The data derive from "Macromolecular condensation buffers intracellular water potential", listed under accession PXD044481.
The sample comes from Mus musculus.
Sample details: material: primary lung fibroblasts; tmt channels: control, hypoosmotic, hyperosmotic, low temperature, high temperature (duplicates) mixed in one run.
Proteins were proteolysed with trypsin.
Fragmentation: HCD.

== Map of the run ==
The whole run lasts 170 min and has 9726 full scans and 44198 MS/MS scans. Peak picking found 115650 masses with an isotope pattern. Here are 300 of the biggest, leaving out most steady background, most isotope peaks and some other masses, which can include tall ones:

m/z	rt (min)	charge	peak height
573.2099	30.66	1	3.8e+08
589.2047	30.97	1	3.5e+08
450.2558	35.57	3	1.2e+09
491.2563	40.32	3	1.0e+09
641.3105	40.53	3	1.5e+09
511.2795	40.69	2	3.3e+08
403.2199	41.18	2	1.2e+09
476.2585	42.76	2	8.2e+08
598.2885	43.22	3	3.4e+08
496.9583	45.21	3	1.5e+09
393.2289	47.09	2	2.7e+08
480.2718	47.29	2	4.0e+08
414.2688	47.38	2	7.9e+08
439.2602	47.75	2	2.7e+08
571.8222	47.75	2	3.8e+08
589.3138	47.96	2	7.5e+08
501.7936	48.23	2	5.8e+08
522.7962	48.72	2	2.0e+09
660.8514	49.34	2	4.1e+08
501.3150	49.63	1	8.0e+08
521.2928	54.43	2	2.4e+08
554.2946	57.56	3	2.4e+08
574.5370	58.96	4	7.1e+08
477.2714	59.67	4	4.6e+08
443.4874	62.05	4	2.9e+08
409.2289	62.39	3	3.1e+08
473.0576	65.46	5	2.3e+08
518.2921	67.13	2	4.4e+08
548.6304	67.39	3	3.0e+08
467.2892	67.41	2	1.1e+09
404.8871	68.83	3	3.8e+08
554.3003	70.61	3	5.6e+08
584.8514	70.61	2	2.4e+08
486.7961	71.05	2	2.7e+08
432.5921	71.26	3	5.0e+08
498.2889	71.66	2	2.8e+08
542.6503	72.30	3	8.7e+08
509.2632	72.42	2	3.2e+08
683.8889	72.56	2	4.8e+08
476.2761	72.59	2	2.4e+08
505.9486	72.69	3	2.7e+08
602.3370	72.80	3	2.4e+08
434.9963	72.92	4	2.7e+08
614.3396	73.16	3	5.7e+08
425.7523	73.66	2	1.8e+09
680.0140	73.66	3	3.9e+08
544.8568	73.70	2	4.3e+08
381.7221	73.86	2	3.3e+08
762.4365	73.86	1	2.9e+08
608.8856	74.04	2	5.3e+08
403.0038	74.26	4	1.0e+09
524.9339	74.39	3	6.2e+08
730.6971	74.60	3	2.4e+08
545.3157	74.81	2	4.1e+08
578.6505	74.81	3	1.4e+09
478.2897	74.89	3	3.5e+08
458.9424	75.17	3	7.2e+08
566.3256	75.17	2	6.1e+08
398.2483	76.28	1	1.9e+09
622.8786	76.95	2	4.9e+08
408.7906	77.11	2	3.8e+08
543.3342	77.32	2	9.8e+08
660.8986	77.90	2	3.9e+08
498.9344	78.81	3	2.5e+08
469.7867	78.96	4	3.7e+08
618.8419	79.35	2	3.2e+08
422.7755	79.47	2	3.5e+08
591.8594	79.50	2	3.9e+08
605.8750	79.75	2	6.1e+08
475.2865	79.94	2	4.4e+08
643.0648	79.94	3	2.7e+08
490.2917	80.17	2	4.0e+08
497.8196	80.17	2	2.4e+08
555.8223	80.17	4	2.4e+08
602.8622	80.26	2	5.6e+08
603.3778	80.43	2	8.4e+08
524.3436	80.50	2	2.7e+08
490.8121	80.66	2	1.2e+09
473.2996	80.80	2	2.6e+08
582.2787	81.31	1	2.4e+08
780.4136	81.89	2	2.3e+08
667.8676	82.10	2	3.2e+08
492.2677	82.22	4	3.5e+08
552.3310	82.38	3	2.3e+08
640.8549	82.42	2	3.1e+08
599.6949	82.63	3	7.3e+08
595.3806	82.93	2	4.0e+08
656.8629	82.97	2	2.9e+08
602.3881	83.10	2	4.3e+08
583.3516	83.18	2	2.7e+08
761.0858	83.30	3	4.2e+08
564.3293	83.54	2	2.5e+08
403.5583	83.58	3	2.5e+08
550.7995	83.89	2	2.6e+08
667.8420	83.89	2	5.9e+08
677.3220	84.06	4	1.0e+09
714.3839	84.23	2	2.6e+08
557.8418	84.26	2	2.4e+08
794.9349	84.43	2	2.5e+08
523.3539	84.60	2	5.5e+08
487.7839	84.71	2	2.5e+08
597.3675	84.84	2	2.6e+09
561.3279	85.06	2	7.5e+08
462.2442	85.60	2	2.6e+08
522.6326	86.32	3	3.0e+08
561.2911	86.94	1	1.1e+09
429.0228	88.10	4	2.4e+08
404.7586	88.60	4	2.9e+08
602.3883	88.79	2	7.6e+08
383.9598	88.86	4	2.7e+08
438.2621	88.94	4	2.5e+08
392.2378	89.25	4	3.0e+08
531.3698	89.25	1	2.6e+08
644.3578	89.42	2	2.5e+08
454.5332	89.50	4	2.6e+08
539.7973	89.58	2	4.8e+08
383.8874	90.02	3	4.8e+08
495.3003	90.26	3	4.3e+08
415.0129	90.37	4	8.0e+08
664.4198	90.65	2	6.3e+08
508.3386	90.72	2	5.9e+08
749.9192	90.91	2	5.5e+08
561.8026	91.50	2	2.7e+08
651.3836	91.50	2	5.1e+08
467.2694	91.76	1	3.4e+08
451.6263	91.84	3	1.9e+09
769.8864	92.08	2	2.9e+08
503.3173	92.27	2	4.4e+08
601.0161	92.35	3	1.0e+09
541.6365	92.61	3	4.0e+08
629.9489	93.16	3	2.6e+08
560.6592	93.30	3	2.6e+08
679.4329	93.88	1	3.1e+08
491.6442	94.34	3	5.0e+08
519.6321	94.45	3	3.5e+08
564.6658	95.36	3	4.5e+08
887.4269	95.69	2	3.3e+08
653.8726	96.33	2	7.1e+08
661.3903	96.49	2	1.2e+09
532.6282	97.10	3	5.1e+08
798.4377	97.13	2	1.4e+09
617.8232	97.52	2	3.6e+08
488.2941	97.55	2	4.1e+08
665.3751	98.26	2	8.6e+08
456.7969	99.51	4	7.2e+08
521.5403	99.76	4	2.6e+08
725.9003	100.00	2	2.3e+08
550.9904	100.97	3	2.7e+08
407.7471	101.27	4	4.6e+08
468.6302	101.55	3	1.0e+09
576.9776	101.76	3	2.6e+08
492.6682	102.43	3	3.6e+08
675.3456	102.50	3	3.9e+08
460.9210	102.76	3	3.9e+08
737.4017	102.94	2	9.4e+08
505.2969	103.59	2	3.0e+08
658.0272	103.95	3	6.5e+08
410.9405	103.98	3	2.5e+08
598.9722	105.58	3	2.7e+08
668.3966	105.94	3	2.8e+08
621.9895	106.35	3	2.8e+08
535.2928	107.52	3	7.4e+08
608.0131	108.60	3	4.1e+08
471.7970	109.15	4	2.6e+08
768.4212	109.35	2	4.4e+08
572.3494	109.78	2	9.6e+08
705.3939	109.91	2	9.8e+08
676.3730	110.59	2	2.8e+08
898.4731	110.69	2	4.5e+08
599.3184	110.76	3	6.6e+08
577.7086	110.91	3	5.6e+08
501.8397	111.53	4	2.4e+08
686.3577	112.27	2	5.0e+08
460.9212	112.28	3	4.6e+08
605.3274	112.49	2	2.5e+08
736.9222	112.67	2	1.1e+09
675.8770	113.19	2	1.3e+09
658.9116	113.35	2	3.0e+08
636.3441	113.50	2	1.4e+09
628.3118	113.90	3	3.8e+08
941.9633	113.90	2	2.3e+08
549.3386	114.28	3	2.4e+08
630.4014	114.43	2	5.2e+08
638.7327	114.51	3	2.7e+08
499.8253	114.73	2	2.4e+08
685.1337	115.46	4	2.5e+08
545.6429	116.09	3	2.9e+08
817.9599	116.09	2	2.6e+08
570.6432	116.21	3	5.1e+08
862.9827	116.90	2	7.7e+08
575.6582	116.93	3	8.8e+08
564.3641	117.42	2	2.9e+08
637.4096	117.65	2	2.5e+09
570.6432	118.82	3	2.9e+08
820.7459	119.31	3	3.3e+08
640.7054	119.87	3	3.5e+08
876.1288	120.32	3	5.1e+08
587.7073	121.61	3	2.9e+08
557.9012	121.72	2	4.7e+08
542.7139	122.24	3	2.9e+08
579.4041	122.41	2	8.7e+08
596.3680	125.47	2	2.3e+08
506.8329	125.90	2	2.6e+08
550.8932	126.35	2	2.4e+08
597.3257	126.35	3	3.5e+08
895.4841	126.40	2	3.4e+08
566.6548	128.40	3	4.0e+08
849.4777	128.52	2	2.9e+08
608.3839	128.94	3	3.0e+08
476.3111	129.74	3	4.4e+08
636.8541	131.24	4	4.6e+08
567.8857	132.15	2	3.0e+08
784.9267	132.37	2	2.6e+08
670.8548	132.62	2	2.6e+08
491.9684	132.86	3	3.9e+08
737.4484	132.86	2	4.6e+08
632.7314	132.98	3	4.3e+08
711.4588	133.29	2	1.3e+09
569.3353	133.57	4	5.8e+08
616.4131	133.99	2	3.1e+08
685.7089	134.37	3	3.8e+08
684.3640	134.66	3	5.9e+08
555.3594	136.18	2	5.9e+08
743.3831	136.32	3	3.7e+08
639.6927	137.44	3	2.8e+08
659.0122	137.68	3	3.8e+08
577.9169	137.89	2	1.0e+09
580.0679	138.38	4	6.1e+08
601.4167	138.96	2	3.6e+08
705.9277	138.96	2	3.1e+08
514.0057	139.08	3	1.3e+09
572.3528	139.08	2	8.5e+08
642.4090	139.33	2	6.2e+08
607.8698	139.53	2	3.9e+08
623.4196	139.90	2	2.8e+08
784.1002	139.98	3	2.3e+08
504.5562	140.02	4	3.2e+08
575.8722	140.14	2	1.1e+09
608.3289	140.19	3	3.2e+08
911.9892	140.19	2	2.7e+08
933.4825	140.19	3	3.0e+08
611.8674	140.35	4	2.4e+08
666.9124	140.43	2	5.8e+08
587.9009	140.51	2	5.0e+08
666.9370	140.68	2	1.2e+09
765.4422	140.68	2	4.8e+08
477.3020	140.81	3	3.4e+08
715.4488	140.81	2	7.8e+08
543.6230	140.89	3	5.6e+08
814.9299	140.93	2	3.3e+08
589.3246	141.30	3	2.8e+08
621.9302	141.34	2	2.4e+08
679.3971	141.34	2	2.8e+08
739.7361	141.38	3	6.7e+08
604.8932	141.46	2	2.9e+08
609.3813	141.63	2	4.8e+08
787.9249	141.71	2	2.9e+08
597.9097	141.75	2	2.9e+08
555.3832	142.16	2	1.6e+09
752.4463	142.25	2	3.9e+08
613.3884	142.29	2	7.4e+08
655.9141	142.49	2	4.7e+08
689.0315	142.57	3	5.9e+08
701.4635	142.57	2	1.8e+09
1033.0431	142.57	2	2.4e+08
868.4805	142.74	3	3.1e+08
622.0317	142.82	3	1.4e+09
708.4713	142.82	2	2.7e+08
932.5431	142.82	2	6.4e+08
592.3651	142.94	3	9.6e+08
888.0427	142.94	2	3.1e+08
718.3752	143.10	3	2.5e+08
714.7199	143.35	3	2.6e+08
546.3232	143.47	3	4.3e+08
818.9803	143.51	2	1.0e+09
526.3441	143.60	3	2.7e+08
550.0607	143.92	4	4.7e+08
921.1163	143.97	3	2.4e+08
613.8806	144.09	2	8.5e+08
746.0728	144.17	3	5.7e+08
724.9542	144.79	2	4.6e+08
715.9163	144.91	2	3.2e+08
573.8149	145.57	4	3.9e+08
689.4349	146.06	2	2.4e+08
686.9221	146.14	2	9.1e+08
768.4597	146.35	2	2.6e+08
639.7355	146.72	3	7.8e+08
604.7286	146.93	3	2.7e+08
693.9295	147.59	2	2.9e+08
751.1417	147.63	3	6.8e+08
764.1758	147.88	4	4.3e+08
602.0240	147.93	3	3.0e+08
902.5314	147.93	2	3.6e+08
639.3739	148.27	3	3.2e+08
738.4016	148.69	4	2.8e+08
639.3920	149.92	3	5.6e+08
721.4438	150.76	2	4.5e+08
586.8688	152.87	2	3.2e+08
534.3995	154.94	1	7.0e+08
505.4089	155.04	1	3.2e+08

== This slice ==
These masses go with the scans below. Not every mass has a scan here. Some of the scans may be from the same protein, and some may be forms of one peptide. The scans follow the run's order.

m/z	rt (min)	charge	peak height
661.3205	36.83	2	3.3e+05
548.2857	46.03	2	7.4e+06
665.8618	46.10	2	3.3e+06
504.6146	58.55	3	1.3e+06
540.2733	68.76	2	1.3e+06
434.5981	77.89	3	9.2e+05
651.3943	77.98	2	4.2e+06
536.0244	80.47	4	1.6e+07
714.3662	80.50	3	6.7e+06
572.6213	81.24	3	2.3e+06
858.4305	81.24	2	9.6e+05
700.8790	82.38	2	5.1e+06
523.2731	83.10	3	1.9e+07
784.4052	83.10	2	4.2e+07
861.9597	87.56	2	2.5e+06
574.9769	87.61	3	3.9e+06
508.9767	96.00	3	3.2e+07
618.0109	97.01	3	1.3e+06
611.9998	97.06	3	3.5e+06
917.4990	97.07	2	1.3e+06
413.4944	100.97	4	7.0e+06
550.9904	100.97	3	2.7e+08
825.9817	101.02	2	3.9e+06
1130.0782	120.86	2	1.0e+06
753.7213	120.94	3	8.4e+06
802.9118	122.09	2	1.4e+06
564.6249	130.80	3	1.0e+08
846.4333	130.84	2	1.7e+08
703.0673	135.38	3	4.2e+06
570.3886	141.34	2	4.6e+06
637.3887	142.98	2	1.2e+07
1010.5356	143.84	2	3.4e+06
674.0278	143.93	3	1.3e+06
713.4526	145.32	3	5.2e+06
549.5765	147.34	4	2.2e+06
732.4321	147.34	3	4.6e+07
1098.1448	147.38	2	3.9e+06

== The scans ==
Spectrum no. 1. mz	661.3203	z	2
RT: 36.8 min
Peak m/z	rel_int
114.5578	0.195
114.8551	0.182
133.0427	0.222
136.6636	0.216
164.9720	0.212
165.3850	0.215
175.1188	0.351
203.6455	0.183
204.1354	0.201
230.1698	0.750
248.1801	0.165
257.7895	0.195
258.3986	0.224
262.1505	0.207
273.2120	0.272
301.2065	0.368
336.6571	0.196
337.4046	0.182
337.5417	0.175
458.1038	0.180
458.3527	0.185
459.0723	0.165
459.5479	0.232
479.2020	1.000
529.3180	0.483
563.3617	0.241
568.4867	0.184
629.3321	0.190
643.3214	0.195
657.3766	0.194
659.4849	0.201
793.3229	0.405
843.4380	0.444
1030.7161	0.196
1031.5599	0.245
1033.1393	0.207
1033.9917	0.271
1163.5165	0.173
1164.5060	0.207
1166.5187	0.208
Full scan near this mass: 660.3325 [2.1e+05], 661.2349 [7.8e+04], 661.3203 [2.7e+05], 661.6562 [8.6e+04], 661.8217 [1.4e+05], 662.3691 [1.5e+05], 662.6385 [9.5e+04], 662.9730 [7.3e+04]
Assignments: 175.1188 (y1 +R), 479.2020 (y4 +SGC(cam)), 793.3229 (y7 +QAD), 301.2065 (b1 +(tmt)-A), 529.3180 (b3 +LD), 657.3766 (b4 +Q), 843.4380 (b6 +AD), 273.2120 (a1), 133.0427 (imm(C(cam))), 230.1698 (intact tag)
Call: (tmt)-ALDQADSGC(cam)R
P(correct): 0.99
Lower-ranked matches: none found

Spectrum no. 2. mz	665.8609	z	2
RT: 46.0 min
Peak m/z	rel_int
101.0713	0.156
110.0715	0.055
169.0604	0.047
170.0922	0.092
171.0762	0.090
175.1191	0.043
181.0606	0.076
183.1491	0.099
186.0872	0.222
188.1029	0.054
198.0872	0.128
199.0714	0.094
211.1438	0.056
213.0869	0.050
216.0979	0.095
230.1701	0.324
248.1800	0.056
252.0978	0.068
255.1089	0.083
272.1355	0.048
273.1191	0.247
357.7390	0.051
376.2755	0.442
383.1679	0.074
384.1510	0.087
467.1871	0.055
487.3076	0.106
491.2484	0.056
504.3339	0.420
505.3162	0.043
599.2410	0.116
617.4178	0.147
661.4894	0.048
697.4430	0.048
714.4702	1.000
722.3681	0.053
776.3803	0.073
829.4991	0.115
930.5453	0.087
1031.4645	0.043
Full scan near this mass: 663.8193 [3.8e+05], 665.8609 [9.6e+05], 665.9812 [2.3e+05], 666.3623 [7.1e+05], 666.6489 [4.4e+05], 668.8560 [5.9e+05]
Assignments: nothing assigned
Call: not identified

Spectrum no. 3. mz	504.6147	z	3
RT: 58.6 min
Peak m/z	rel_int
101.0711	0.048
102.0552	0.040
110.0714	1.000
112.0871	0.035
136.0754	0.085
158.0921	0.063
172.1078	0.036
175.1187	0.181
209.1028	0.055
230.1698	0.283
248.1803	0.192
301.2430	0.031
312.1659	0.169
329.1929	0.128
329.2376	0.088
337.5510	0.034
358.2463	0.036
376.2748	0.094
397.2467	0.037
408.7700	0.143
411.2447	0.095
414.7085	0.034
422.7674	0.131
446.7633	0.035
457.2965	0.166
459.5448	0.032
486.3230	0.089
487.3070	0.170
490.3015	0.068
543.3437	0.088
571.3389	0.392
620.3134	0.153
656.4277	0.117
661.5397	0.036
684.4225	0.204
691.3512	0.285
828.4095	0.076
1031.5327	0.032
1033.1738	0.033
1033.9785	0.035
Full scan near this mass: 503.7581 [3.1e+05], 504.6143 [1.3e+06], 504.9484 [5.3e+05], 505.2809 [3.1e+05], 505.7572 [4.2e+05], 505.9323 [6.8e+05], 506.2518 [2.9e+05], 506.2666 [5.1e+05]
Assignments: 175.1187 (y1 +R), 329.1929 (y3 +PG), 620.3134 (y5 +YQ), 691.3512 (y6 +A), 828.4095 (y7 +H), 414.7085 (y7 2+), 329.2376 (b1 +(tmt)-V), 457.2965 (b2 +Q), 571.3389 (b3 +N), 684.4225 (b4 +L), 411.2447 (b5 2+ +H), 446.7633 (b6 2+ +A), 158.0921 (y1-NH3), 312.1659 (y3-NH3), 301.2430 (a1), 543.3437 (a3), 656.4277 (a4), 209.1028 (HA internal), 101.0711 (imm(Q)), 110.0714 (imm(H)), 112.0871 (imm(R-NH3)), 136.0754 (imm(Y)), 230.1698 (intact tag)
Call: (tmt)-VQNLHAYQPGR
P(correct): 0.99
Lower-ranked matches: none found

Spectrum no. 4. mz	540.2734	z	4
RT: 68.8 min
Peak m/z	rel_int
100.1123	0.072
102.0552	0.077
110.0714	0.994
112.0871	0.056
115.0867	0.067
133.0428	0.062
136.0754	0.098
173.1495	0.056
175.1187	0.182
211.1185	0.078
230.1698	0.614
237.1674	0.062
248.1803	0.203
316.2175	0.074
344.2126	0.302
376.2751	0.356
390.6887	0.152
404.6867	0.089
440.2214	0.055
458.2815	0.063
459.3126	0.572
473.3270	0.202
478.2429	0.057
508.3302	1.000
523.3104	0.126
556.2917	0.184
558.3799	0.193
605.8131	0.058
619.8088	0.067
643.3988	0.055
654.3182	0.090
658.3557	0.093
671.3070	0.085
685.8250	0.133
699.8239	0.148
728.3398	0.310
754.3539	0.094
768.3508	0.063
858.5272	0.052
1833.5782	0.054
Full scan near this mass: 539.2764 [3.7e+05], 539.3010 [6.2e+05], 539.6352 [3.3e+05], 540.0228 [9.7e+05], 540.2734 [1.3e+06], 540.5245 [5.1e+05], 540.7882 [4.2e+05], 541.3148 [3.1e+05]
Assignments: 376.2751 (y1 +K(tmt)), 523.3104 (y2 +M(ox)), 344.2126 (b1 +(tmt)-N), 556.2917 (b3 +PD), 728.3398 (b5 +GD), 478.2429 (b7 2+ +AR), 619.8088 (b9 2+ +PW), 699.8239 (b10 2+ +C(cam)), 768.3508 (b11 2+ +H), 459.3126 (y2-CH4SO), 558.3799 (y3-CH4SO), 316.2175 (a1), 440.2214 (DARP internal), 110.0714 (imm(H)), 112.0871 (imm(R-NH3)), 133.0428 (imm(C(cam))), 230.1698 (intact tag)
Call: (tmt)-NPDGDARPWC(cam)HVM(ox)K(tmt) at M+1
P(correct): 0.99
Lower-ranked matches: none found

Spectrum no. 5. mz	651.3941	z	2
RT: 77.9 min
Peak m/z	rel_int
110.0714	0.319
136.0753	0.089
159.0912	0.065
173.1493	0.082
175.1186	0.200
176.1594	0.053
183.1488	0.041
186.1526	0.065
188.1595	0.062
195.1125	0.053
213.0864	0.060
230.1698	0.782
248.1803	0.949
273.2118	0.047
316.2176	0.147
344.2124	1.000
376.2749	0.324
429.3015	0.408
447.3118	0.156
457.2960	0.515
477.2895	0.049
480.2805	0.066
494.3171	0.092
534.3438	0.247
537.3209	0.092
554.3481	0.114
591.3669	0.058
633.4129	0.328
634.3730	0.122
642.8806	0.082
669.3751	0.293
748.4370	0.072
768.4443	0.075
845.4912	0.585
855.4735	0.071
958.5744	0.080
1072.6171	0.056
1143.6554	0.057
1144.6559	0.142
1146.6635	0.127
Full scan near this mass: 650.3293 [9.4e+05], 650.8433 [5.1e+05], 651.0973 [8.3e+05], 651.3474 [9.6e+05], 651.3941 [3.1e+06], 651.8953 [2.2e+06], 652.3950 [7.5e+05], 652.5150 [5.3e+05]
Assignments: 376.2749 (y1 +K(tmt)), 447.3118 (y2 +A), 534.3438 (y3 +S), 633.4129 (y4 +V), 748.4370 (y5 +D), 845.4912 (y6 +P), 958.5744 (y7 +L), 344.2124 (b1 +(tmt)-N), 457.2960 (b2 +L), 554.3481 (b3 +P), 669.3751 (b4 +D), 768.4443 (b5 +V), 855.4735 (b6 +S), 537.3209 (b3-NH3), 316.2176 (a1), 429.3015 (a2), 642.8806 (parent-NH3 2+), 213.0864 (PD internal), 230.1698 (intact tag)
Call: (tmt)-NLPDVSAK(tmt)
P(correct): 0.99
Lower-ranked matches: none found

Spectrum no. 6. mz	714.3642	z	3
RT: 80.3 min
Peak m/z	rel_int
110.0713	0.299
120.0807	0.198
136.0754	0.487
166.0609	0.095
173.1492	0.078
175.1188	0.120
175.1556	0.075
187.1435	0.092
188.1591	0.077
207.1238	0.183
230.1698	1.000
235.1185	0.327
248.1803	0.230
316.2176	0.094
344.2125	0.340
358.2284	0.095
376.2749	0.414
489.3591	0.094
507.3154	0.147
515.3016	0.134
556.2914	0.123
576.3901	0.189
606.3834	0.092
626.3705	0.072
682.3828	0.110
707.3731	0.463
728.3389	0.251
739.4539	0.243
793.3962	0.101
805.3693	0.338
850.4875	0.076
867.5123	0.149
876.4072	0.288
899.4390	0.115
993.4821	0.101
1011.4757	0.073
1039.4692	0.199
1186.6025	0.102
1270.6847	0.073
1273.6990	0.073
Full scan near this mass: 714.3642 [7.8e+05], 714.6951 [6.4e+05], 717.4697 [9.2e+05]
Assignments: 376.2749 (y1 +K(tmt)), 507.3154 (y2 +M), 606.3834 (y3 +V), 1186.6025 (y7), 707.3731 (y9 2+ +AR), 793.3962 (y11 2+ +GD), 899.4390 (y13 2+ +PD), 344.2125 (b1 +(tmt)-N), 556.2914 (b3 +PD), 728.3389 (b5 +GD), 316.2176 (a1), 110.0713 (imm(H)), 230.1698 (intact tag)
Call: (tmt)-NPDGDARPWC(cam)HVMK(tmt)
P(correct): 0.99
Lower-ranked matches: none found

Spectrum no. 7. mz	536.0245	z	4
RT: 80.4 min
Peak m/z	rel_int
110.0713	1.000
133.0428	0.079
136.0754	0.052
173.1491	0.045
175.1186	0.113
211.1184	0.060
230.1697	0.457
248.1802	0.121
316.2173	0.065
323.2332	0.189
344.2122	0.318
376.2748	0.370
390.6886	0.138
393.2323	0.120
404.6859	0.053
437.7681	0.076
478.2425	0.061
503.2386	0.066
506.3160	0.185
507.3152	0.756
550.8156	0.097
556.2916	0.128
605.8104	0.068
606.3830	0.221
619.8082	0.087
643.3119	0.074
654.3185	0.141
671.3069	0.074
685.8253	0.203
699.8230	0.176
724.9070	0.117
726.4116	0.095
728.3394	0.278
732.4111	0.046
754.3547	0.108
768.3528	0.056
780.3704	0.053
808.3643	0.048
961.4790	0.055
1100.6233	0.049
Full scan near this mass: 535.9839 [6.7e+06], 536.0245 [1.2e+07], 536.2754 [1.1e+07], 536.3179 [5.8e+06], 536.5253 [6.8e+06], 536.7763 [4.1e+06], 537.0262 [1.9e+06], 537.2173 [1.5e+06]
Same neutral mass as scan 6, at another charge and at about the same time. Recurring here: that scan's b1, b3, b5, y1, y2 and y3.
Assignments: 376.2748 (y1 +K(tmt)), 507.3152 (y2 +M), 606.3830 (y3 +V), 344.2122 (b1 +(tmt)-N), 556.2916 (b3 +PD), 728.3394 (b5 +GD), 478.2425 (b7 2+ +AR), 619.8082 (b9 2+ +PW), 699.8230 (b10 2+ +C(cam)), 768.3528 (b11 2+ +H), 726.4116 (y4-NH3), 316.2173 (a1), 110.0713 (imm(H)), 133.0428 (imm(C(cam))), 230.1697 (intact tag)
Call: (tmt)-NPDGDARPWC(cam)HVMK(tmt)
P(correct): 0.99
Lower-ranked matches: none found

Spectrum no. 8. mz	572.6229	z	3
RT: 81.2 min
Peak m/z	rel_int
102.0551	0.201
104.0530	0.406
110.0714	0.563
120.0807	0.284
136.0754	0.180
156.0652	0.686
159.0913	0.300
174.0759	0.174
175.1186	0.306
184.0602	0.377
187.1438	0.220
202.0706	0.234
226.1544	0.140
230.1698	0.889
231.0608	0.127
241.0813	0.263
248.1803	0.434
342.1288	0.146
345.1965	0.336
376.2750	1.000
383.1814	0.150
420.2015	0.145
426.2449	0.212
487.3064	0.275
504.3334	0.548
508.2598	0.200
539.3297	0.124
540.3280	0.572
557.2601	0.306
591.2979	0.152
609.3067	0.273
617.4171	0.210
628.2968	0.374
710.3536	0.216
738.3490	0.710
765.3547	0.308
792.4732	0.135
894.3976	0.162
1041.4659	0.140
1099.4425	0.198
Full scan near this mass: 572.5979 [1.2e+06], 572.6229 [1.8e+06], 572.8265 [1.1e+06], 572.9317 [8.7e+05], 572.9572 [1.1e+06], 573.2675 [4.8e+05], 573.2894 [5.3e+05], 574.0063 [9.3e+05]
Assignments: 376.2750 (y1 +K(tmt)), 504.3334 (y2 +Q), 617.4171 (y3 +L), 345.1965 (b1 +(tmt)-D), 508.2598 (b2 +Y), 609.3067 (b3 +T), 738.3490 (b4 +E), 1099.4425 (b7 +MN(deam)D), 487.3064 (y2-NH3), 591.2979 (b3-H2O), 710.3536 (a4), 102.0551 (imm(E)), 104.0530 (imm(M)), 136.0754 (imm(Y)), 230.1698 (intact tag)
Call: (tmt)-DYTEMN(deam)DLQK(tmt)
P(correct): 0.95
Lower-ranked matches: none found

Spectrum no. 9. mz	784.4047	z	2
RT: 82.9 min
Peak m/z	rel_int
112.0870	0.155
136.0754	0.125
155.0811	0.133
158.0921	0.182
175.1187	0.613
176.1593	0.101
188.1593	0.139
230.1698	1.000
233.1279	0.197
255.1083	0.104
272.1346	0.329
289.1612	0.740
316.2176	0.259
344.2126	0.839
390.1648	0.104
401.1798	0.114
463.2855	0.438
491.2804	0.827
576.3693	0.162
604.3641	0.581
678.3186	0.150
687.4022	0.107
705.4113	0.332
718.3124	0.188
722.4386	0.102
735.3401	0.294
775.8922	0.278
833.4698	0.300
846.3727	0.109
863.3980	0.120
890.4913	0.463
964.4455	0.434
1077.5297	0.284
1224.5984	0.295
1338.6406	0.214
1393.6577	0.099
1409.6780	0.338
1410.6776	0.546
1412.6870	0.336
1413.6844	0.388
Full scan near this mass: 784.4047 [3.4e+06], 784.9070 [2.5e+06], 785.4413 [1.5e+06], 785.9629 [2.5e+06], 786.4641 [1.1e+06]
Assignments: 175.1187 (y1 +R), 289.1612 (y2 +N), 678.3186 (y5 +PYE), 735.3401 (y6 +G), 863.3980 (y7 +Q), 964.4455 (y8 +T), 1077.5297 (y9 +I), 1224.5984 (y10 +F), 344.2126 (b1 +(tmt)-N), 491.2804 (b2 +F), 604.3641 (b3 +I), 705.4113 (b4 +T), 833.4698 (b5 +Q), 890.4913 (b6 +G), 158.0921 (y1-NH3), 272.1346 (y2-NH3), 401.1798 (y3-NH3), 718.3124 (y6-NH3), 846.3727 (y7-NH3), 687.4022 (b4-H2O), 316.2176 (a1), 463.2855 (a2), 576.3693 (a3), 775.8922 (parent-NH3 2+), 155.0811 (GP internal), 390.1648 (PYE internal), 112.0870 (imm(R-NH3)), 136.0754 (imm(Y)), 230.1698 (intact tag)
Call: (tmt)-NFITQGPYENR
P(correct): 0.99
Lower-ranked matches: none found

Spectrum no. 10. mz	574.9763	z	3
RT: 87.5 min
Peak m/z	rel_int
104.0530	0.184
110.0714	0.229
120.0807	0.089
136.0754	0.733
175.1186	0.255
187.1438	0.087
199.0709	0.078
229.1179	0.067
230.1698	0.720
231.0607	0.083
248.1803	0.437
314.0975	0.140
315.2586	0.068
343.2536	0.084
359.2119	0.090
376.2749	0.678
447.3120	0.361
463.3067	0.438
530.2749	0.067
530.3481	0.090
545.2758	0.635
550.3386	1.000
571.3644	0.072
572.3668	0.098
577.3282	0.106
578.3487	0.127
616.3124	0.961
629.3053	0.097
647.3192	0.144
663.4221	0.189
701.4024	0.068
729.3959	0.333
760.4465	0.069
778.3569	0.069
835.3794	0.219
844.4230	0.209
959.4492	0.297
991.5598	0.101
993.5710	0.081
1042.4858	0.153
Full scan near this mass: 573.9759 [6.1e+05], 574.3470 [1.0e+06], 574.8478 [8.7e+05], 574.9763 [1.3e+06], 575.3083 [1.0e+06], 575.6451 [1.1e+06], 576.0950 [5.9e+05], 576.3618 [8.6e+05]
Assignments: 376.2749 (y1 +K(tmt)), 463.3067 (y2 +S), 550.3386 (y3 +S), 663.4221 (y4 +L), 359.2119 (b1 +(tmt)-E), 545.2758 (b3 +AD), 616.3124 (b4 +A), 729.3959 (b5 +I), 844.4230 (b6 +D), 959.4492 (b7 +D), 1042.4858 (b8-H2O), 701.4024 (a5), 229.1179 (ID internal), 231.0607 (DD internal), 230.1698 (intact tag)
Call: (tmt)-EADAIDDTLSSK(tmt)
P(correct): 0.99
Lower-ranked matches: none found

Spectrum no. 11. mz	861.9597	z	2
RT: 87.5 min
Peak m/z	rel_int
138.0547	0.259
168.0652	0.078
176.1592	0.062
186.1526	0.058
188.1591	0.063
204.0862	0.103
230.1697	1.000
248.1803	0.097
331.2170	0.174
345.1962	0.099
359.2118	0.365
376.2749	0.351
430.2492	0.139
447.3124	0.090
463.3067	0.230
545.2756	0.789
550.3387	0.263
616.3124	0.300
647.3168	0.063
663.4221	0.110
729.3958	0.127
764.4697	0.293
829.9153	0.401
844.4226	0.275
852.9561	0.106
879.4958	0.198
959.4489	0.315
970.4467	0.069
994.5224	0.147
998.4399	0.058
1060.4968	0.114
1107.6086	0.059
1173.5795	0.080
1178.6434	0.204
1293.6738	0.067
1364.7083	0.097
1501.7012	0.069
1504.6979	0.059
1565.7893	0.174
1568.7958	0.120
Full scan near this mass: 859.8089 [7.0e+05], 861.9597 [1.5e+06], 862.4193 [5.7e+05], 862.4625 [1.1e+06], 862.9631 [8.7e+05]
The same neutral mass as scan 10, at another charge and at about the same time. The peaks in common include that scan's b4, b5, b6, b7, y1, y2, y3 and y4.
Assignments: 376.2749 (y1 +K(tmt)), 463.3067 (y2 +S), 550.3387 (y3 +S), 663.4221 (y4 +L), 764.4697 (y5 +T), 879.4958 (y6 +D), 994.5224 (y7 +D), 1107.6086 (y8 +I), 1178.6434 (y9 +A), 1293.6738 (y10 +D), 1364.7083 (y11 +A), 359.2118 (b1 +(tmt)-E), 430.2492 (b2 +A), 545.2756 (b3 +D), 616.3124 (b4 +A), 729.3958 (b5 +I), 844.4226 (b6 +D), 959.4489 (b7 +D), 1060.4968 (b8 +T), 1173.5795 (b9 +L), 331.2170 (a1), 852.9561 (parent-H2O 2+), 230.1697 (intact tag)
Call: (tmt)-EADAIDDTLSSK(tmt)
P(correct): 0.99
Lower-ranked matches: none found

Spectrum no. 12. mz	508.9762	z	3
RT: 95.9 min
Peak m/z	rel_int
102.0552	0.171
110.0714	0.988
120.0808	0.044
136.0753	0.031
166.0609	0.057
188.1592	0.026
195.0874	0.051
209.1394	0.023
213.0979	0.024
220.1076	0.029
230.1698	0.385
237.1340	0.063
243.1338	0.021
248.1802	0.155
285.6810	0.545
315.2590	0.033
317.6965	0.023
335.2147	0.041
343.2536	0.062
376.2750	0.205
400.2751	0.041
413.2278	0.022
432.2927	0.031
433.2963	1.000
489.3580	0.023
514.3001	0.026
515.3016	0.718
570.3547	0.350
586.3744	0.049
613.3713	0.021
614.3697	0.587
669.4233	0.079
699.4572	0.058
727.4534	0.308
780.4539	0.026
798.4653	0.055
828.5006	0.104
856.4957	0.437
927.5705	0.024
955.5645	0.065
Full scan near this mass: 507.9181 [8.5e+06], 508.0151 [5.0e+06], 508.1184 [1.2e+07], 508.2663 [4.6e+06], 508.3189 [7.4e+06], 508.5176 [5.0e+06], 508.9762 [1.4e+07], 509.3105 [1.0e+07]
Assignments: 376.2750 (y1 +K(tmt)), 433.2963 (y2 +G), 570.3547 (y3 +H), 285.6810 (y3 2+), 669.4233 (y4 +V), 335.2147 (y4 2+), 798.4653 (y5 +E), 343.2536 (b1 +(tmt)-L), 400.2751 (b2 +G), 515.3016 (b3 +D), 614.3697 (b4 +V), 727.4534 (b5 +I), 856.4957 (b6 +E), 955.5645 (b7 +V), 780.4539 (y5-H2O), 315.2590 (a1), 586.3744 (a4), 699.4572 (a5), 828.5006 (a6), 927.5705 (a7), 195.0874 (HG internal), 209.1394 (VH-CO internal), 237.1340 (VH internal), 243.1338 (IE internal), 102.0552 (imm(E)), 110.0714 (imm(H)), 230.1698 (intact tag)
Call: (tmt)-LGDVIEVHGK(tmt)
P(correct): 0.99
Lower-ranked matches: none found

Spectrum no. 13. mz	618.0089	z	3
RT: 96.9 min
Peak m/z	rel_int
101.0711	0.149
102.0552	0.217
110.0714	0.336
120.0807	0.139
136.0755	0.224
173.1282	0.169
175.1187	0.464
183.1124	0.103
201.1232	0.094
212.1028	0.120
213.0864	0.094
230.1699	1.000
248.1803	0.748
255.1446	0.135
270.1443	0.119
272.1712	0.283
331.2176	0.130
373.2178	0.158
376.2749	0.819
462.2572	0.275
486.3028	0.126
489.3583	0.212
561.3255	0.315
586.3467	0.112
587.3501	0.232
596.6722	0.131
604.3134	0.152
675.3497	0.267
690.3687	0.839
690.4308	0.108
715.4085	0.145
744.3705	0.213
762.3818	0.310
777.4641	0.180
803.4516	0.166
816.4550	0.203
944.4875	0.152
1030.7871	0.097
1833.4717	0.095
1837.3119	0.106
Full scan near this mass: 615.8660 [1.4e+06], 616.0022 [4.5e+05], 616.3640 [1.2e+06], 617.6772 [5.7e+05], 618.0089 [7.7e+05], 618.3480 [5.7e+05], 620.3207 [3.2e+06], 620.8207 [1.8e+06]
Assignments: 175.1187 (y1 +R), 272.1712 (y2 +P), 373.2178 (y3 +T), 486.3028 (y4 +L), 587.3501 (y5 +T), 715.4085 (y6 +Q), 816.4550 (y7 +T), 331.2176 (b1 +(tmt)-T), 255.1446 (y2-NH3), 101.0711 (imm(Q)), 102.0552 (imm(E)), 230.1699 (intact tag)
Call: (tmt)-TM(ox)VELSQTQTLTPR at M+2
P(correct): 0.90
Lower-ranked matches: none found

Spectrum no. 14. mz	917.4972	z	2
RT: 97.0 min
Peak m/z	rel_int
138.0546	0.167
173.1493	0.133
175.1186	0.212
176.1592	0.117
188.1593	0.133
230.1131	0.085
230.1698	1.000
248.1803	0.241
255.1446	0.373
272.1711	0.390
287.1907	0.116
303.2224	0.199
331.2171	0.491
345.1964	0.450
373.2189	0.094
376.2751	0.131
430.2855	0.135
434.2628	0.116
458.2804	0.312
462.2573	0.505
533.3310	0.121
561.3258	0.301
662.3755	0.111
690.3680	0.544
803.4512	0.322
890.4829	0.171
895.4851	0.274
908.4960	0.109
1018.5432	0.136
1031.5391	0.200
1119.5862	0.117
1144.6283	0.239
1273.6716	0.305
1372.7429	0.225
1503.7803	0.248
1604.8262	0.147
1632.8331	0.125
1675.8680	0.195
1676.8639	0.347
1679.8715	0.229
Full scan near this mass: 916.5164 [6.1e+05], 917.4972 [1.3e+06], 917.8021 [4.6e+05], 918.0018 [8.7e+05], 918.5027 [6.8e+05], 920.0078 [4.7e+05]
Assignments: 175.1186 (y1 +R), 272.1711 (y2 +P), 373.2189 (y3 +T), 1031.5391 (y9), 1144.6283 (y10 +L), 1273.6716 (y11 +E), 1372.7429 (y12 +V), 1503.7803 (y13 +M), 331.2171 (b1 +(tmt)-T), 462.2573 (b2 +M), 561.3258 (b3 +V), 690.3680 (b4 +E), 803.4512 (b5 +L), 890.4829 (b6 +S), 1018.5432 (b7 +Q), 1119.5862 (b8 +T), 255.1446 (y2-NH3), 303.2224 (a1), 434.2628 (a2), 533.3310 (a3), 662.3755 (a4), 908.4960 (parent-H2O 2+), 230.1131 (QT internal), 230.1698 (intact tag)
Call: (tmt)-TMVELSQTQTLTPR
P(correct): 0.99
Lower-ranked matches: none found

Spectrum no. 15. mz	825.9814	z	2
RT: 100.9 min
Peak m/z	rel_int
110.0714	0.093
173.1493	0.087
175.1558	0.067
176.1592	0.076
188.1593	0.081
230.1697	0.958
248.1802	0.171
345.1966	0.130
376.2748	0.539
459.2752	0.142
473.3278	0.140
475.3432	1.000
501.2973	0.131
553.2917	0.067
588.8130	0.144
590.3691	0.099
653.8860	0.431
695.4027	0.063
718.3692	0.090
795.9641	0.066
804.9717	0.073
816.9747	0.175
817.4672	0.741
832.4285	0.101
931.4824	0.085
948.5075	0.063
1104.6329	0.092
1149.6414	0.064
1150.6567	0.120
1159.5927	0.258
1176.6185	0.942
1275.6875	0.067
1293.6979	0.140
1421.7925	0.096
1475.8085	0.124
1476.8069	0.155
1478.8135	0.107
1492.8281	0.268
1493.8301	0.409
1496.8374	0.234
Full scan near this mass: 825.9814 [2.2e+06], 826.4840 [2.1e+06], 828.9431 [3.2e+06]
Assignments: 376.2748 (y1 +K(tmt)), 475.3432 (y2 +V), 590.3691 (y3 +D), 1150.6567 (y8), 653.8860 (y9 2+ +R), 345.1966 (b1 +(tmt)-D), 501.2973 (b2 +R), 948.5075 (b6), 1176.6185 (b8 +LD), 588.8130 (b8 2+), 1275.6875 (b9 +V), 718.3692 (b4-NH3), 931.4824 (b6-NH3), 1159.5927 (b8-NH3), 816.9747 (parent-H2O 2+), 817.4672 (parent-NH3 2+), 230.1697 (intact tag)
Call: (tmt)-DRFSVNLDVK(tmt)
P(correct): 0.99
Lower-ranked matches: none found

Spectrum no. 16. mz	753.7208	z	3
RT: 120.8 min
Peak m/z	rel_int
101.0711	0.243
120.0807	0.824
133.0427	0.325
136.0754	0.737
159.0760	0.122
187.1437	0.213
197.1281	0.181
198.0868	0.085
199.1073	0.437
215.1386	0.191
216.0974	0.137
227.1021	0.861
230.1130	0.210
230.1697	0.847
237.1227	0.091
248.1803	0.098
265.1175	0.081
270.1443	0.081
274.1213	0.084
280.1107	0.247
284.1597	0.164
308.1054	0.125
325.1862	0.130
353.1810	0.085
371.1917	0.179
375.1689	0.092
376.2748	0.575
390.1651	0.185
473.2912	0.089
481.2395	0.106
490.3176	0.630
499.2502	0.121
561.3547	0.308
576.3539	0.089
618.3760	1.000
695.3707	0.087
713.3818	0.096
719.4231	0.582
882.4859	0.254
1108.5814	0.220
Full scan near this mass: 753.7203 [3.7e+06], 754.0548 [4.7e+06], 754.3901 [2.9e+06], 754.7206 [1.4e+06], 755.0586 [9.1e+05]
Assignments: 376.2748 (y1 +K(tmt)), 490.3176 (y2 +N), 561.3547 (y3 +A), 618.3760 (y4 +G), 719.4231 (y5 +T), 882.4859 (y6 +Y), 1108.5814 (y8 +PE), 215.1386 (b2 +IT), 473.2912 (y2-NH3), 197.1281 (b2-H2O), 325.1862 (b3-H2O), 499.2502 (b5-H2O), 713.3818 (b7-H2O), 187.1437 (a2), 159.0760 (TG internal), 198.0868 (QS-H2O internal), 199.1073 (PE-CO internal), 216.0974 (QS internal), 227.1021 (PE internal), 230.1130 (TQ internal), 237.1227 (YT-CO internal), 265.1175 (YT internal), 274.1213 (IC(cam) internal), 280.1107 (C(cam)F-CO internal), 308.1054 (C(cam)F internal), 375.1689 (TIC(cam) internal), 390.1651 (PEY internal), 101.0711 (imm(Q)), 120.0807 (imm(F)), 133.0427 (imm(C(cam))), 136.0754 (imm(Y)), 230.1697 (intact tag)
Call: ITQSSLTIC(cam)FPEYTGANK(tmt)
P(correct): 0.90
Lower-ranked matches: none found

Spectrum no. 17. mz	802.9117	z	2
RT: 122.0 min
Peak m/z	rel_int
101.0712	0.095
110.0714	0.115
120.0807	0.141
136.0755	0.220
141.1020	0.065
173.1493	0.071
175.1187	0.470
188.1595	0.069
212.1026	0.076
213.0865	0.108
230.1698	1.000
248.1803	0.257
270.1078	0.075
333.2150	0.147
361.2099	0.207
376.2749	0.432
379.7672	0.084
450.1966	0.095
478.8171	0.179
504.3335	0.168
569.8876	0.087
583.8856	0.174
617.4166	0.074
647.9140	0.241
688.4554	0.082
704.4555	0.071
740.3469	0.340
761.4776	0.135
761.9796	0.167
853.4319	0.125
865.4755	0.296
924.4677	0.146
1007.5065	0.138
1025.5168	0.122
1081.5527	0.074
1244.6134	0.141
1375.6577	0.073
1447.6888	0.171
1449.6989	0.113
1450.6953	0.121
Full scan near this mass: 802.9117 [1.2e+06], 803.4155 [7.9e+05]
Assignments: 175.1187 (y1 +R), 865.4755 (y7), 1081.5527 (y9 +TD), 1244.6134 (y10 +Y), 361.2099 (b1 +(tmt)-M), 740.3469 (b4 +YTD), 853.4319 (b5 +L), 924.4677 (b6 +A), 1025.5168 (b7 +T), 450.1966 (y3-NH3), 1007.5065 (b7-H2O), 333.2150 (a1), 136.0755 (imm(Y)), 230.1698 (intact tag)
Call: (tmt)-MYTDLATIYER
P(correct): 0.99
Lower-ranked matches: none found

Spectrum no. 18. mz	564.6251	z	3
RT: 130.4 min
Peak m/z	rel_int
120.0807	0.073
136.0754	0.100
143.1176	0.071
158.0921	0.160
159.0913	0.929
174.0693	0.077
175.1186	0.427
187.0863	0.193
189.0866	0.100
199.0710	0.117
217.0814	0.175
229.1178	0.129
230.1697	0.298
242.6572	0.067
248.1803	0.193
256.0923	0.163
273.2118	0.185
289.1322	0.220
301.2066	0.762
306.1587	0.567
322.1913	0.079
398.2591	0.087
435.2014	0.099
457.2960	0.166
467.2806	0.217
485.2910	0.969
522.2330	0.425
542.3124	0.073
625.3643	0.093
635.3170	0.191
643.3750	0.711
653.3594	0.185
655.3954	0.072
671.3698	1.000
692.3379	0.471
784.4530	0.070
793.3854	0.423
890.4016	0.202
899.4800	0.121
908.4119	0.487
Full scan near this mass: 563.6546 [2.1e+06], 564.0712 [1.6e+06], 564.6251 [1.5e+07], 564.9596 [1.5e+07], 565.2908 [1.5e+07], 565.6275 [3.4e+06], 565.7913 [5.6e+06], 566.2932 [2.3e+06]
Assignments: 175.1186 (y1 +R), 306.1587 (y2 +M), 435.2014 (y3 +E), 522.2330 (y4 +S), 635.3170 (y5 +L), 692.3379 (y6 +G), 793.3854 (y7 +T), 908.4119 (y8 +D), 301.2066 (b1 +(tmt)-A), 398.2591 (b2 +P), 485.2910 (b3 +S), 671.3698 (b4 +W), 784.4530 (b5 +I), 899.4800 (b6 +D), 158.0921 (y1-NH3), 289.1322 (y2-NH3), 890.4016 (y8-H2O), 467.2806 (b3-H2O), 653.3594 (b4-H2O), 273.2118 (a1), 457.2960 (a3), 643.3750 (a4), 189.0866 (DT-CO internal), 199.0710 (DT-H2O internal), 217.0814 (DT internal), 229.1178 (ID internal), 159.0913 (imm(W)), 230.1697 (intact tag)
Call: (tmt)-APSWIDTGLSEMR
P(correct): 0.99
Lower-ranked matches: none found

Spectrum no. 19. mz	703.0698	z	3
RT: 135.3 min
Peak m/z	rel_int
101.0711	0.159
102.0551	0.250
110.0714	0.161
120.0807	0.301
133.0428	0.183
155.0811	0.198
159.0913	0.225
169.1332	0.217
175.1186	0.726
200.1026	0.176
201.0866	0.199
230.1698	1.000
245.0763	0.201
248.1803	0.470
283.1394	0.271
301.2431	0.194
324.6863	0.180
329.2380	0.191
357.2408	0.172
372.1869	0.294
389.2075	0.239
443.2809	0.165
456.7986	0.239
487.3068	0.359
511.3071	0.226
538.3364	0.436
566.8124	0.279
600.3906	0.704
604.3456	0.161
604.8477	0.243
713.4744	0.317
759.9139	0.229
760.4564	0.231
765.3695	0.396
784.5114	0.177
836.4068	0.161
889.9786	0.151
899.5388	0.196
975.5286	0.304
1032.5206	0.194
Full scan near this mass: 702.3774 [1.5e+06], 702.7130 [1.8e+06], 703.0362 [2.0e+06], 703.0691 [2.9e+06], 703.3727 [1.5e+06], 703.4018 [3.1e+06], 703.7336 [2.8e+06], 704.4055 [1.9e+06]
Assignments: 175.1186 (y1 +R), 538.3364 (y7 2+), 889.9786 (y13 2+), 329.2380 (b1 +(tmt)-V), 443.2809 (b2 +N), 1032.5206 (b7), 759.9139 (b9 2+ +K(tmt)E), 301.2431 (a1), 102.0551 (imm(E)), 230.1698 (intact tag)
Call: (tmt)-VNMTELDK(tmt)EISTLR
P(correct): 0.90
Lower-ranked matches: none found
Further peaks fit a co-eluting peptide: (tmt)-SAVLLADEATAAPMFTNR (3+), giving 487.3068 (b3), 600.3906 (b4), 713.4744 (b5), 765.3695 (y6), 784.5114 (b6), 836.4068 (y7), 899.5388 (b7)

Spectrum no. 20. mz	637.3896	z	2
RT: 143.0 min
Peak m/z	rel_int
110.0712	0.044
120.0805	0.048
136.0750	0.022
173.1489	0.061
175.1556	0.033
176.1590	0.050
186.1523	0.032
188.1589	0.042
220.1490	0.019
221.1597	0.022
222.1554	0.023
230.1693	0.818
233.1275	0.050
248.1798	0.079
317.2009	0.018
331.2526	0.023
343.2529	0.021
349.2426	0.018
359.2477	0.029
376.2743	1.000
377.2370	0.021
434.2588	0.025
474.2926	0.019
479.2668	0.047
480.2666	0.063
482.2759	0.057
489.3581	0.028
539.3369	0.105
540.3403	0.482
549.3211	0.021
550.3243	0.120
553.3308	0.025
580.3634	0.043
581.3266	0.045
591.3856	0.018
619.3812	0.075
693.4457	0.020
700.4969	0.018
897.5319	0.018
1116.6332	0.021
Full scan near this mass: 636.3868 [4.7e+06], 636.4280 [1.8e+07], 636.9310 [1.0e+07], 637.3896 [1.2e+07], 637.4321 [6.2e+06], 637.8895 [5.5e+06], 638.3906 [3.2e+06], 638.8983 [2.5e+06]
Assignments: 376.2743 (y1 +K(tmt)), 580.3634 (y3 +GF), 693.4457 (y4 +I), 897.5319 (y6 +GF), 377.2370 (b1 +(tmt)-F), 434.2588 (b2 +G), 581.3266 (b3 +F), 359.2477 (y1-NH3), 349.2426 (a1), 553.3308 (a3), 120.0805 (imm(F)), 230.1693 (intact tag)
Call: (tmt)-FGFIGFK(tmt)
P(correct): 0.98
Lower-ranked matches: none found

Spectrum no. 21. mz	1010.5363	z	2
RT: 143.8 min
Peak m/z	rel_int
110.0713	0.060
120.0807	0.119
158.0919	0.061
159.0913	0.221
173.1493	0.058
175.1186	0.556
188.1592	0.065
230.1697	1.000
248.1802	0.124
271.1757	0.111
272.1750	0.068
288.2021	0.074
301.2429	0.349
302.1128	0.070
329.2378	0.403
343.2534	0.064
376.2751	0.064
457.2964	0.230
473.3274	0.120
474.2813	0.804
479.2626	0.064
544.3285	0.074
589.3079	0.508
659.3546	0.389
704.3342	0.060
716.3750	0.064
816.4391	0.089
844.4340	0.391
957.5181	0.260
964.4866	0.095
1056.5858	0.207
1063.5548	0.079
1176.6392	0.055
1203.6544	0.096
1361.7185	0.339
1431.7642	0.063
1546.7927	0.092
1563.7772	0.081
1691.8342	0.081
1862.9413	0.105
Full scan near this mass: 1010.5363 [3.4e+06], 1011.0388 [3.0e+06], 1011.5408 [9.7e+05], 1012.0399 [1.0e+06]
Assignments: 175.1186 (y1 +R), 288.2021 (y2 +I), 474.2813 (y3 +W), 589.3079 (y4 +D), 704.3342 (y5 +D), 964.4866 (y7 +FI), 1063.5548 (y8 +V), 1176.6392 (y9 +I), 1361.7185 (y11 +GQ), 1563.7772 (y13 +SD), 1691.8342 (y14 +Q), 329.2378 (b1 +(tmt)-V), 457.2964 (b2 +Q), 544.3285 (b3 +S), 659.3546 (b4 +D), 716.3750 (b5 +G), 844.4340 (b6 +Q), 957.5181 (b7 +I), 1056.5858 (b8 +V), 1203.6544 (b9 +F), 1431.7642 (b11 +ID), 1546.7927 (b12 +D), 158.0919 (y1-NH3), 271.1757 (y2-NH3), 301.2429 (a1), 816.4391 (a6), 302.1128 (DW internal), 120.0807 (imm(F)), 159.0913 (imm(W)), 230.1697 (intact tag)
Call: (tmt)-VQSDGQIVFIDDWIR
P(correct): 0.99
Lower-ranked matches: none found

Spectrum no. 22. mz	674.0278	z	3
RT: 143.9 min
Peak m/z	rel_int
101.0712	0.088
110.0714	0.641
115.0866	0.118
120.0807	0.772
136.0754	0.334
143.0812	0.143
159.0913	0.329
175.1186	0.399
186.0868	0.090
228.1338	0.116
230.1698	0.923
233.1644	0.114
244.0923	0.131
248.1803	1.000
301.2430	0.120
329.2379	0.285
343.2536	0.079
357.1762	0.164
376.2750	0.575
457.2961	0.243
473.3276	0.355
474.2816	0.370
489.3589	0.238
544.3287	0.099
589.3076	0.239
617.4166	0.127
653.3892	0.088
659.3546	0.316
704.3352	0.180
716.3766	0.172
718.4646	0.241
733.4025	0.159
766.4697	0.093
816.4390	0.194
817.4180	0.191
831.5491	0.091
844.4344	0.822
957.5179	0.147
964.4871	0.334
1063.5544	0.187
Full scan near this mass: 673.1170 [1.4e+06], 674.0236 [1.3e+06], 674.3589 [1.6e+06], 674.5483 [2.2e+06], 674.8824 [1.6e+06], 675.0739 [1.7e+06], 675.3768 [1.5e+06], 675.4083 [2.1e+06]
The same neutral mass as scan 21, at another charge and at about the same time. The peaks in common include scan 21's b6, b7, y1, y3, y4, y5, y7 and y8.
Assignments: 175.1186 (y1 +R), 474.2816 (y3 +WI), 589.3076 (y4 +D), 704.3352 (y5 +D), 817.4180 (y6 +I), 964.4871 (y7 +F), 1063.5544 (y8 +V), 329.2379 (b1 +(tmt)-V), 457.2961 (b2 +Q), 544.3287 (b3 +S), 659.3546 (b4 +D), 716.3766 (b5 +G), 844.4344 (b6 +Q), 957.5179 (b7 +I), 301.2430 (a1), 816.4390 (a6), 186.0868 (GQ internal), 101.0712 (imm(Q)), 120.0807 (imm(F)), 159.0913 (imm(W)), 230.1698 (intact tag)
Call: (tmt)-VQSDGQIVFIDDWIR
P(correct): 0.99
Lower-ranked matches: none found

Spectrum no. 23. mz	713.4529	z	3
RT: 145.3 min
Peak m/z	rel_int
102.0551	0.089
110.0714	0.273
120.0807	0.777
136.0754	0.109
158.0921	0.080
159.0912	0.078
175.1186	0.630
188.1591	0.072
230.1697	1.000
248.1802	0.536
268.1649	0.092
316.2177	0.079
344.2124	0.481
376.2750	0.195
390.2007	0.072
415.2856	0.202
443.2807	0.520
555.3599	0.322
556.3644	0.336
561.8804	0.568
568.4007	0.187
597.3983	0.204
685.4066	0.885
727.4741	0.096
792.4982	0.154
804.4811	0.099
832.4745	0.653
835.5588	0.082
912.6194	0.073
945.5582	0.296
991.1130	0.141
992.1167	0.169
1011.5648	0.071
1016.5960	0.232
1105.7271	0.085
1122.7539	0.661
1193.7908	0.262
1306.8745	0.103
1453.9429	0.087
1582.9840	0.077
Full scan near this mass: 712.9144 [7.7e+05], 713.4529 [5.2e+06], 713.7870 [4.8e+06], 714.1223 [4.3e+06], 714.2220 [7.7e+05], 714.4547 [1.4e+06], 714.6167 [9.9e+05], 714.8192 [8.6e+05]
Assignments: 175.1186 (y1 +R), 555.3599 (y5), 912.6194 (y6 +K(tmt)), 1122.7539 (y8 +PL), 561.8804 (y8 2+), 1193.7908 (y9 +A), 597.3983 (y9 2+), 1306.8745 (y10 +L), 1453.9429 (y11 +F), 727.4741 (y11 2+), 1582.9840 (y12 +E), 344.2124 (b1 +(tmt)-N), 443.2807 (b2 +V), 556.3644 (b3 +I), 685.4066 (b4 +E), 832.4745 (b5 +F), 945.5582 (b6 +L), 1016.5960 (b7 +A), 792.4982 (b10 2+ +PLK(tmt)), 158.0921 (y1-NH3), 1105.7271 (y8-NH3), 316.2177 (a1), 415.2856 (a2), 804.4811 (a5), 268.1649 (PVA internal), 390.2007 (IEF internal), 568.4007 (PLK(tmt) internal), 835.5588 (PLK(tmt)PVA internal), 102.0551 (imm(E)), 120.0807 (imm(F)), 230.1697 (intact tag)
Call: (tmt)-NVIEFLAPLK(tmt)PVAIR
P(correct): 0.99
Lower-ranked matches: none found

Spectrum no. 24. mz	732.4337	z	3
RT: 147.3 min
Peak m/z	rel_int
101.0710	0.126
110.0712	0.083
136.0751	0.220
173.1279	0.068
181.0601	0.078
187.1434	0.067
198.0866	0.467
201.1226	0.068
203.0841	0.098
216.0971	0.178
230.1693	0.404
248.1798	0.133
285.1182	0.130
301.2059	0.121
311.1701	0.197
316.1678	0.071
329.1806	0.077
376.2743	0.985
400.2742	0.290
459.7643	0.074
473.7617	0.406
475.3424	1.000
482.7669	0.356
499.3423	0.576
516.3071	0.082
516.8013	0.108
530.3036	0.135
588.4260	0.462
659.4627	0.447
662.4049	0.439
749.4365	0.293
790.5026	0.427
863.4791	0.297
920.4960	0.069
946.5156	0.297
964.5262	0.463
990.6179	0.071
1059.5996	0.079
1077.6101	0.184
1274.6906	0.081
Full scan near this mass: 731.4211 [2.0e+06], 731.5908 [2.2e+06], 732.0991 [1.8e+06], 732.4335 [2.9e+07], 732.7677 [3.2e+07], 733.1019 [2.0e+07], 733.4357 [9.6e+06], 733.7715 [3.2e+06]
Assignments: 376.2743 (y1 +K(tmt)), 475.3424 (y2 +V), 588.4260 (y3 +I), 659.4627 (y4 +A), 790.5026 (y5 +M), 990.6179 (y7 +SI), 301.2059 (b1 +(tmt)-A), 400.2742 (b2 +V), 499.3423 (b3 +V), 662.4049 (b4 +Y), 749.4365 (b5 +S), 863.4791 (b6 +N), 964.5262 (b7 +T), 1077.6101 (b8 +I), 946.5156 (b7-H2O), 1059.5996 (b8-H2O), 1274.6906 (b10-H2O), 173.1279 (SI-CO internal), 198.0866 (NT-H2O internal), 201.1226 (SI internal), 203.0841 (MA internal), 216.0971 (NT internal), 311.1701 (NTI-H2O internal), 316.1678 (IMA internal), 329.1806 (NTI internal), 101.0710 (imm(Q)), 136.0751 (imm(Y)), 230.1693 (intact tag)
Call: (tmt)-AVVYSNTIQSIMAIVK(tmt)
P(correct): 0.99
Lower-ranked matches: none found

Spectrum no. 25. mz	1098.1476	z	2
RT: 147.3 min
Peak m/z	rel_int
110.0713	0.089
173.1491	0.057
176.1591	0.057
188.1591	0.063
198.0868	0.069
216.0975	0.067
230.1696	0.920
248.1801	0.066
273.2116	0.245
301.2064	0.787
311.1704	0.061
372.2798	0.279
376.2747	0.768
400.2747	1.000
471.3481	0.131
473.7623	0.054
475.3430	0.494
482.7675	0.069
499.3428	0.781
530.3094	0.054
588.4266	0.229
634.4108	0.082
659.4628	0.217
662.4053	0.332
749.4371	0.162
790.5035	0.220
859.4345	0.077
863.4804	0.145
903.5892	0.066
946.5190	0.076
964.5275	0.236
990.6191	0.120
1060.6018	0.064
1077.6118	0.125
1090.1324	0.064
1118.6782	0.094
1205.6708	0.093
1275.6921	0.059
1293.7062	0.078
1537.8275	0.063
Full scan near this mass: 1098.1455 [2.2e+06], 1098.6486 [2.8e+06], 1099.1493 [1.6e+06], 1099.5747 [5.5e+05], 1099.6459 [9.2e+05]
The same neutral mass as scan 24, in a different charge state and at about the same time. Recurring here: scan 24's b7, b8, y1, y2, y3, y4, y5 and y7.
Assignments: 376.2747 (y1 +K(tmt)), 475.3430 (y2 +V), 588.4266 (y3 +I), 659.4628 (y4 +A), 790.5035 (y5 +M), 903.5892 (y6 +I), 990.6191 (y7 +S), 1118.6782 (y8 +Q), 301.2064 (b1 +(tmt)-A), 400.2747 (b2 +V), 499.3428 (b3 +V), 662.4053 (b4 +Y), 749.4371 (b5 +S), 863.4804 (b6 +N), 964.5275 (b7 +T), 1077.6118 (b8 +I), 1205.6708 (b9 +Q), 946.5190 (b7-H2O), 273.2116 (a1), 372.2798 (a2), 471.3481 (a3), 634.4108 (a4), 198.0868 (NT-H2O internal), 216.0975 (NT internal), 230.1696 (intact tag)
Call: (tmt)-AVVYSNTIQSIMAIVK(tmt)
P(correct): 0.99
Lower-ranked matches: none found

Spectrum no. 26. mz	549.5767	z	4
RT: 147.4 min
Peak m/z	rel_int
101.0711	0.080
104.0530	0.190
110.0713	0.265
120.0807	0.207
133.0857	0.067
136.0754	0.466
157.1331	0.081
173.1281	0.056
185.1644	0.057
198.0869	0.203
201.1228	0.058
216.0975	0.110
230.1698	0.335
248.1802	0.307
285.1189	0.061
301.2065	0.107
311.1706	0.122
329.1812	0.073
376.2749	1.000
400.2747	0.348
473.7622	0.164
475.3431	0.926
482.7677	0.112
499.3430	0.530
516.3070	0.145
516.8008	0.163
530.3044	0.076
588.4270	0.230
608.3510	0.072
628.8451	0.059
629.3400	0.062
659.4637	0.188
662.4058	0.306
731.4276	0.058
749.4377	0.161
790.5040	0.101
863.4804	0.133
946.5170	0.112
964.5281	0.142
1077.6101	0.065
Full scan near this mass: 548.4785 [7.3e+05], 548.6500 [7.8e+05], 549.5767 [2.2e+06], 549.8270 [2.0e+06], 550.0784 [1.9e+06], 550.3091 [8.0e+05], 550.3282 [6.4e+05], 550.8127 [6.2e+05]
The same neutral mass as scan 24, in a different charge state and at about the same time. The peaks in common include scan 24's b6, b7, b8, y1, y2, y3, y4 and y5.
Assignments: 376.2749 (y1 +K(tmt)), 475.3431 (y2 +V), 588.4270 (y3 +I), 659.4637 (y4 +A), 790.5040 (y5 +M), 301.2065 (b1 +(tmt)-A), 400.2747 (b2 +V), 499.3430 (b3 +V), 662.4058 (b4 +Y), 749.4377 (b5 +S), 863.4804 (b6 +N), 964.5281 (b7 +T), 1077.6101 (b8 +I), 731.4276 (b5-H2O), 946.5170 (b7-H2O), 173.1281 (SI-CO internal), 198.0869 (NT-H2O internal), 201.1228 (SI internal), 216.0975 (NT internal), 311.1706 (NTI-H2O internal), 329.1812 (NTI internal), 101.0711 (imm(Q)), 104.0530 (imm(M)), 136.0754 (imm(Y)), 230.1698 (intact tag)
Call: (tmt)-AVVYSNTIQSIMAIVK(tmt)
P(correct): 0.99
Lower-ranked matches: none found

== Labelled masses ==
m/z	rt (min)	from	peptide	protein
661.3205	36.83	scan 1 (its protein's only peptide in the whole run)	(tmt)-ALDQADSGC(cam)R	Mief1 (rests on one peptide)
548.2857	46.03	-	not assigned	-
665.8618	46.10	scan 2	not assigned	-
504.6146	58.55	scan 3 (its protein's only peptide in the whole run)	(tmt)-VQNLHAYQPGR	Rai1 (rests on one peptide)
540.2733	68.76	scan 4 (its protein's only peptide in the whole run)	(tmt)-NPDGDARPWC(cam)HVM(ox)K(tmt) at M+1	Plat (rests on one peptide)
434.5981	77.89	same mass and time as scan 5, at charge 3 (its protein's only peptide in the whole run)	(tmt)-NLPDVSAK(tmt)	Khk (rests on one peptide)
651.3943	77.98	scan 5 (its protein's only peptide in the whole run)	(tmt)-NLPDVSAK(tmt)	Khk (rests on one peptide)
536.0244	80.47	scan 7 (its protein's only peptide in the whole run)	(tmt)-NPDGDARPWC(cam)HVMK(tmt)	Plat (rests on one peptide)
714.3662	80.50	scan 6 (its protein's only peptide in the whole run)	(tmt)-NPDGDARPWC(cam)HVMK(tmt)	Plat (rests on one peptide)
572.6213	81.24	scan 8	(tmt)-DYTEMN(deam)DLQK(tmt)	Gpx1
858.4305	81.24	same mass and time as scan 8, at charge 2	(tmt)-DYTEMN(deam)DLQK(tmt)	Gpx1
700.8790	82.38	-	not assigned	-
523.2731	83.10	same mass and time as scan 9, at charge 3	(tmt)-NFITQGPYENR	Atp6v1b1 (or a close relative)
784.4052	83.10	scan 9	(tmt)-NFITQGPYENR	Atp6v1b1 (or a close relative)
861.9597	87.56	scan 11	(tmt)-EADAIDDTLSSK(tmt)	Daam1
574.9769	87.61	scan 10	(tmt)-EADAIDDTLSSK(tmt)	Daam1
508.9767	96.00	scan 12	(tmt)-LGDVIEVHGK(tmt)	Cryab
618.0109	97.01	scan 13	(tmt)-TM(ox)VELSQTQTLTPR at M+2	Ttc38
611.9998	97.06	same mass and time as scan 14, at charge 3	(tmt)-TMVELSQTQTLTPR	Ttc38
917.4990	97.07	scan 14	(tmt)-TMVELSQTQTLTPR	Ttc38
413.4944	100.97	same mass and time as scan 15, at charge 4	(tmt)-DRFSVNLDVK(tmt)	Cryab
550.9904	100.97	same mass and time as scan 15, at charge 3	(tmt)-DRFSVNLDVK(tmt)	Cryab
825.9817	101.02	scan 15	(tmt)-DRFSVNLDVK(tmt)	Cryab
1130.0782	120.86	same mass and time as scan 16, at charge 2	ITQSSLTIC(cam)FPEYTGANK(tmt)	Gnai2
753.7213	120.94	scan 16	ITQSSLTIC(cam)FPEYTGANK(tmt)	Gnai2
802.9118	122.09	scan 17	(tmt)-MYTDLATIYER	Atp6v1b1 (or a close relative)
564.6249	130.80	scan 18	(tmt)-APSWIDTGLSEMR	Cryab
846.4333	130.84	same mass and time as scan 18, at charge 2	(tmt)-APSWIDTGLSEMR	Cryab
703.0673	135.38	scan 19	(tmt)-VNMTELDK(tmt)EISTLR	Daam1
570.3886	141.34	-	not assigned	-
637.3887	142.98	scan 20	(tmt)-FGFIGFK(tmt)	Rbm19
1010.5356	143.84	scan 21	(tmt)-VQSDGQIVFIDDWIR	Dhx9
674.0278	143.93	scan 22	(tmt)-VQSDGQIVFIDDWIR	Dhx9
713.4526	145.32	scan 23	(tmt)-NVIEFLAPLK(tmt)PVAIR	Rbm19
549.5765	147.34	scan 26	(tmt)-AVVYSNTIQSIMAIVK(tmt)	Gnai2
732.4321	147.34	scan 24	(tmt)-AVVYSNTIQSIMAIVK(tmt)	Gnai2
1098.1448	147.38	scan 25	(tmt)-AVVYSNTIQSIMAIVK(tmt)	Gnai2

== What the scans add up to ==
- Scans 9 and 17: 2 peptides of V-type proton ATPase subunit B, kidney isoform (Atp6v1b1, Q91YH6). These scans cover residues 321-331 and 455-465 of its 513 residues. Each could also come from a close relative.
- Scans 10, 11 and 19: 2 peptides of Disheveled-associated activator of morphogenesis 1 (Daam1, Q8BPM0). These scans cover residues 667-678 and 886-899 of its 1077 residues.
- Scans 12, 15 and 18: 3 peptides of Alpha-crystallin B chain (Cryab, P23927). These scans cover residues 57-69, 73-82 and 94-103 of its 175 residues.
- Scans 16, 24, 25 and 26: 2 peptides of Guanine nucleotide-binding protein G(i) subunit alpha-2 (Gnai2, P08752). These scans cover residues 71-86 and 279-296 of its 355 residues.
- Scans 20 and 23: 2 peptides of Probable RNA-binding protein 19 (Rbm19, Q8R3C6). These scans cover residues 44-50 and 308-322 of its 952 residues.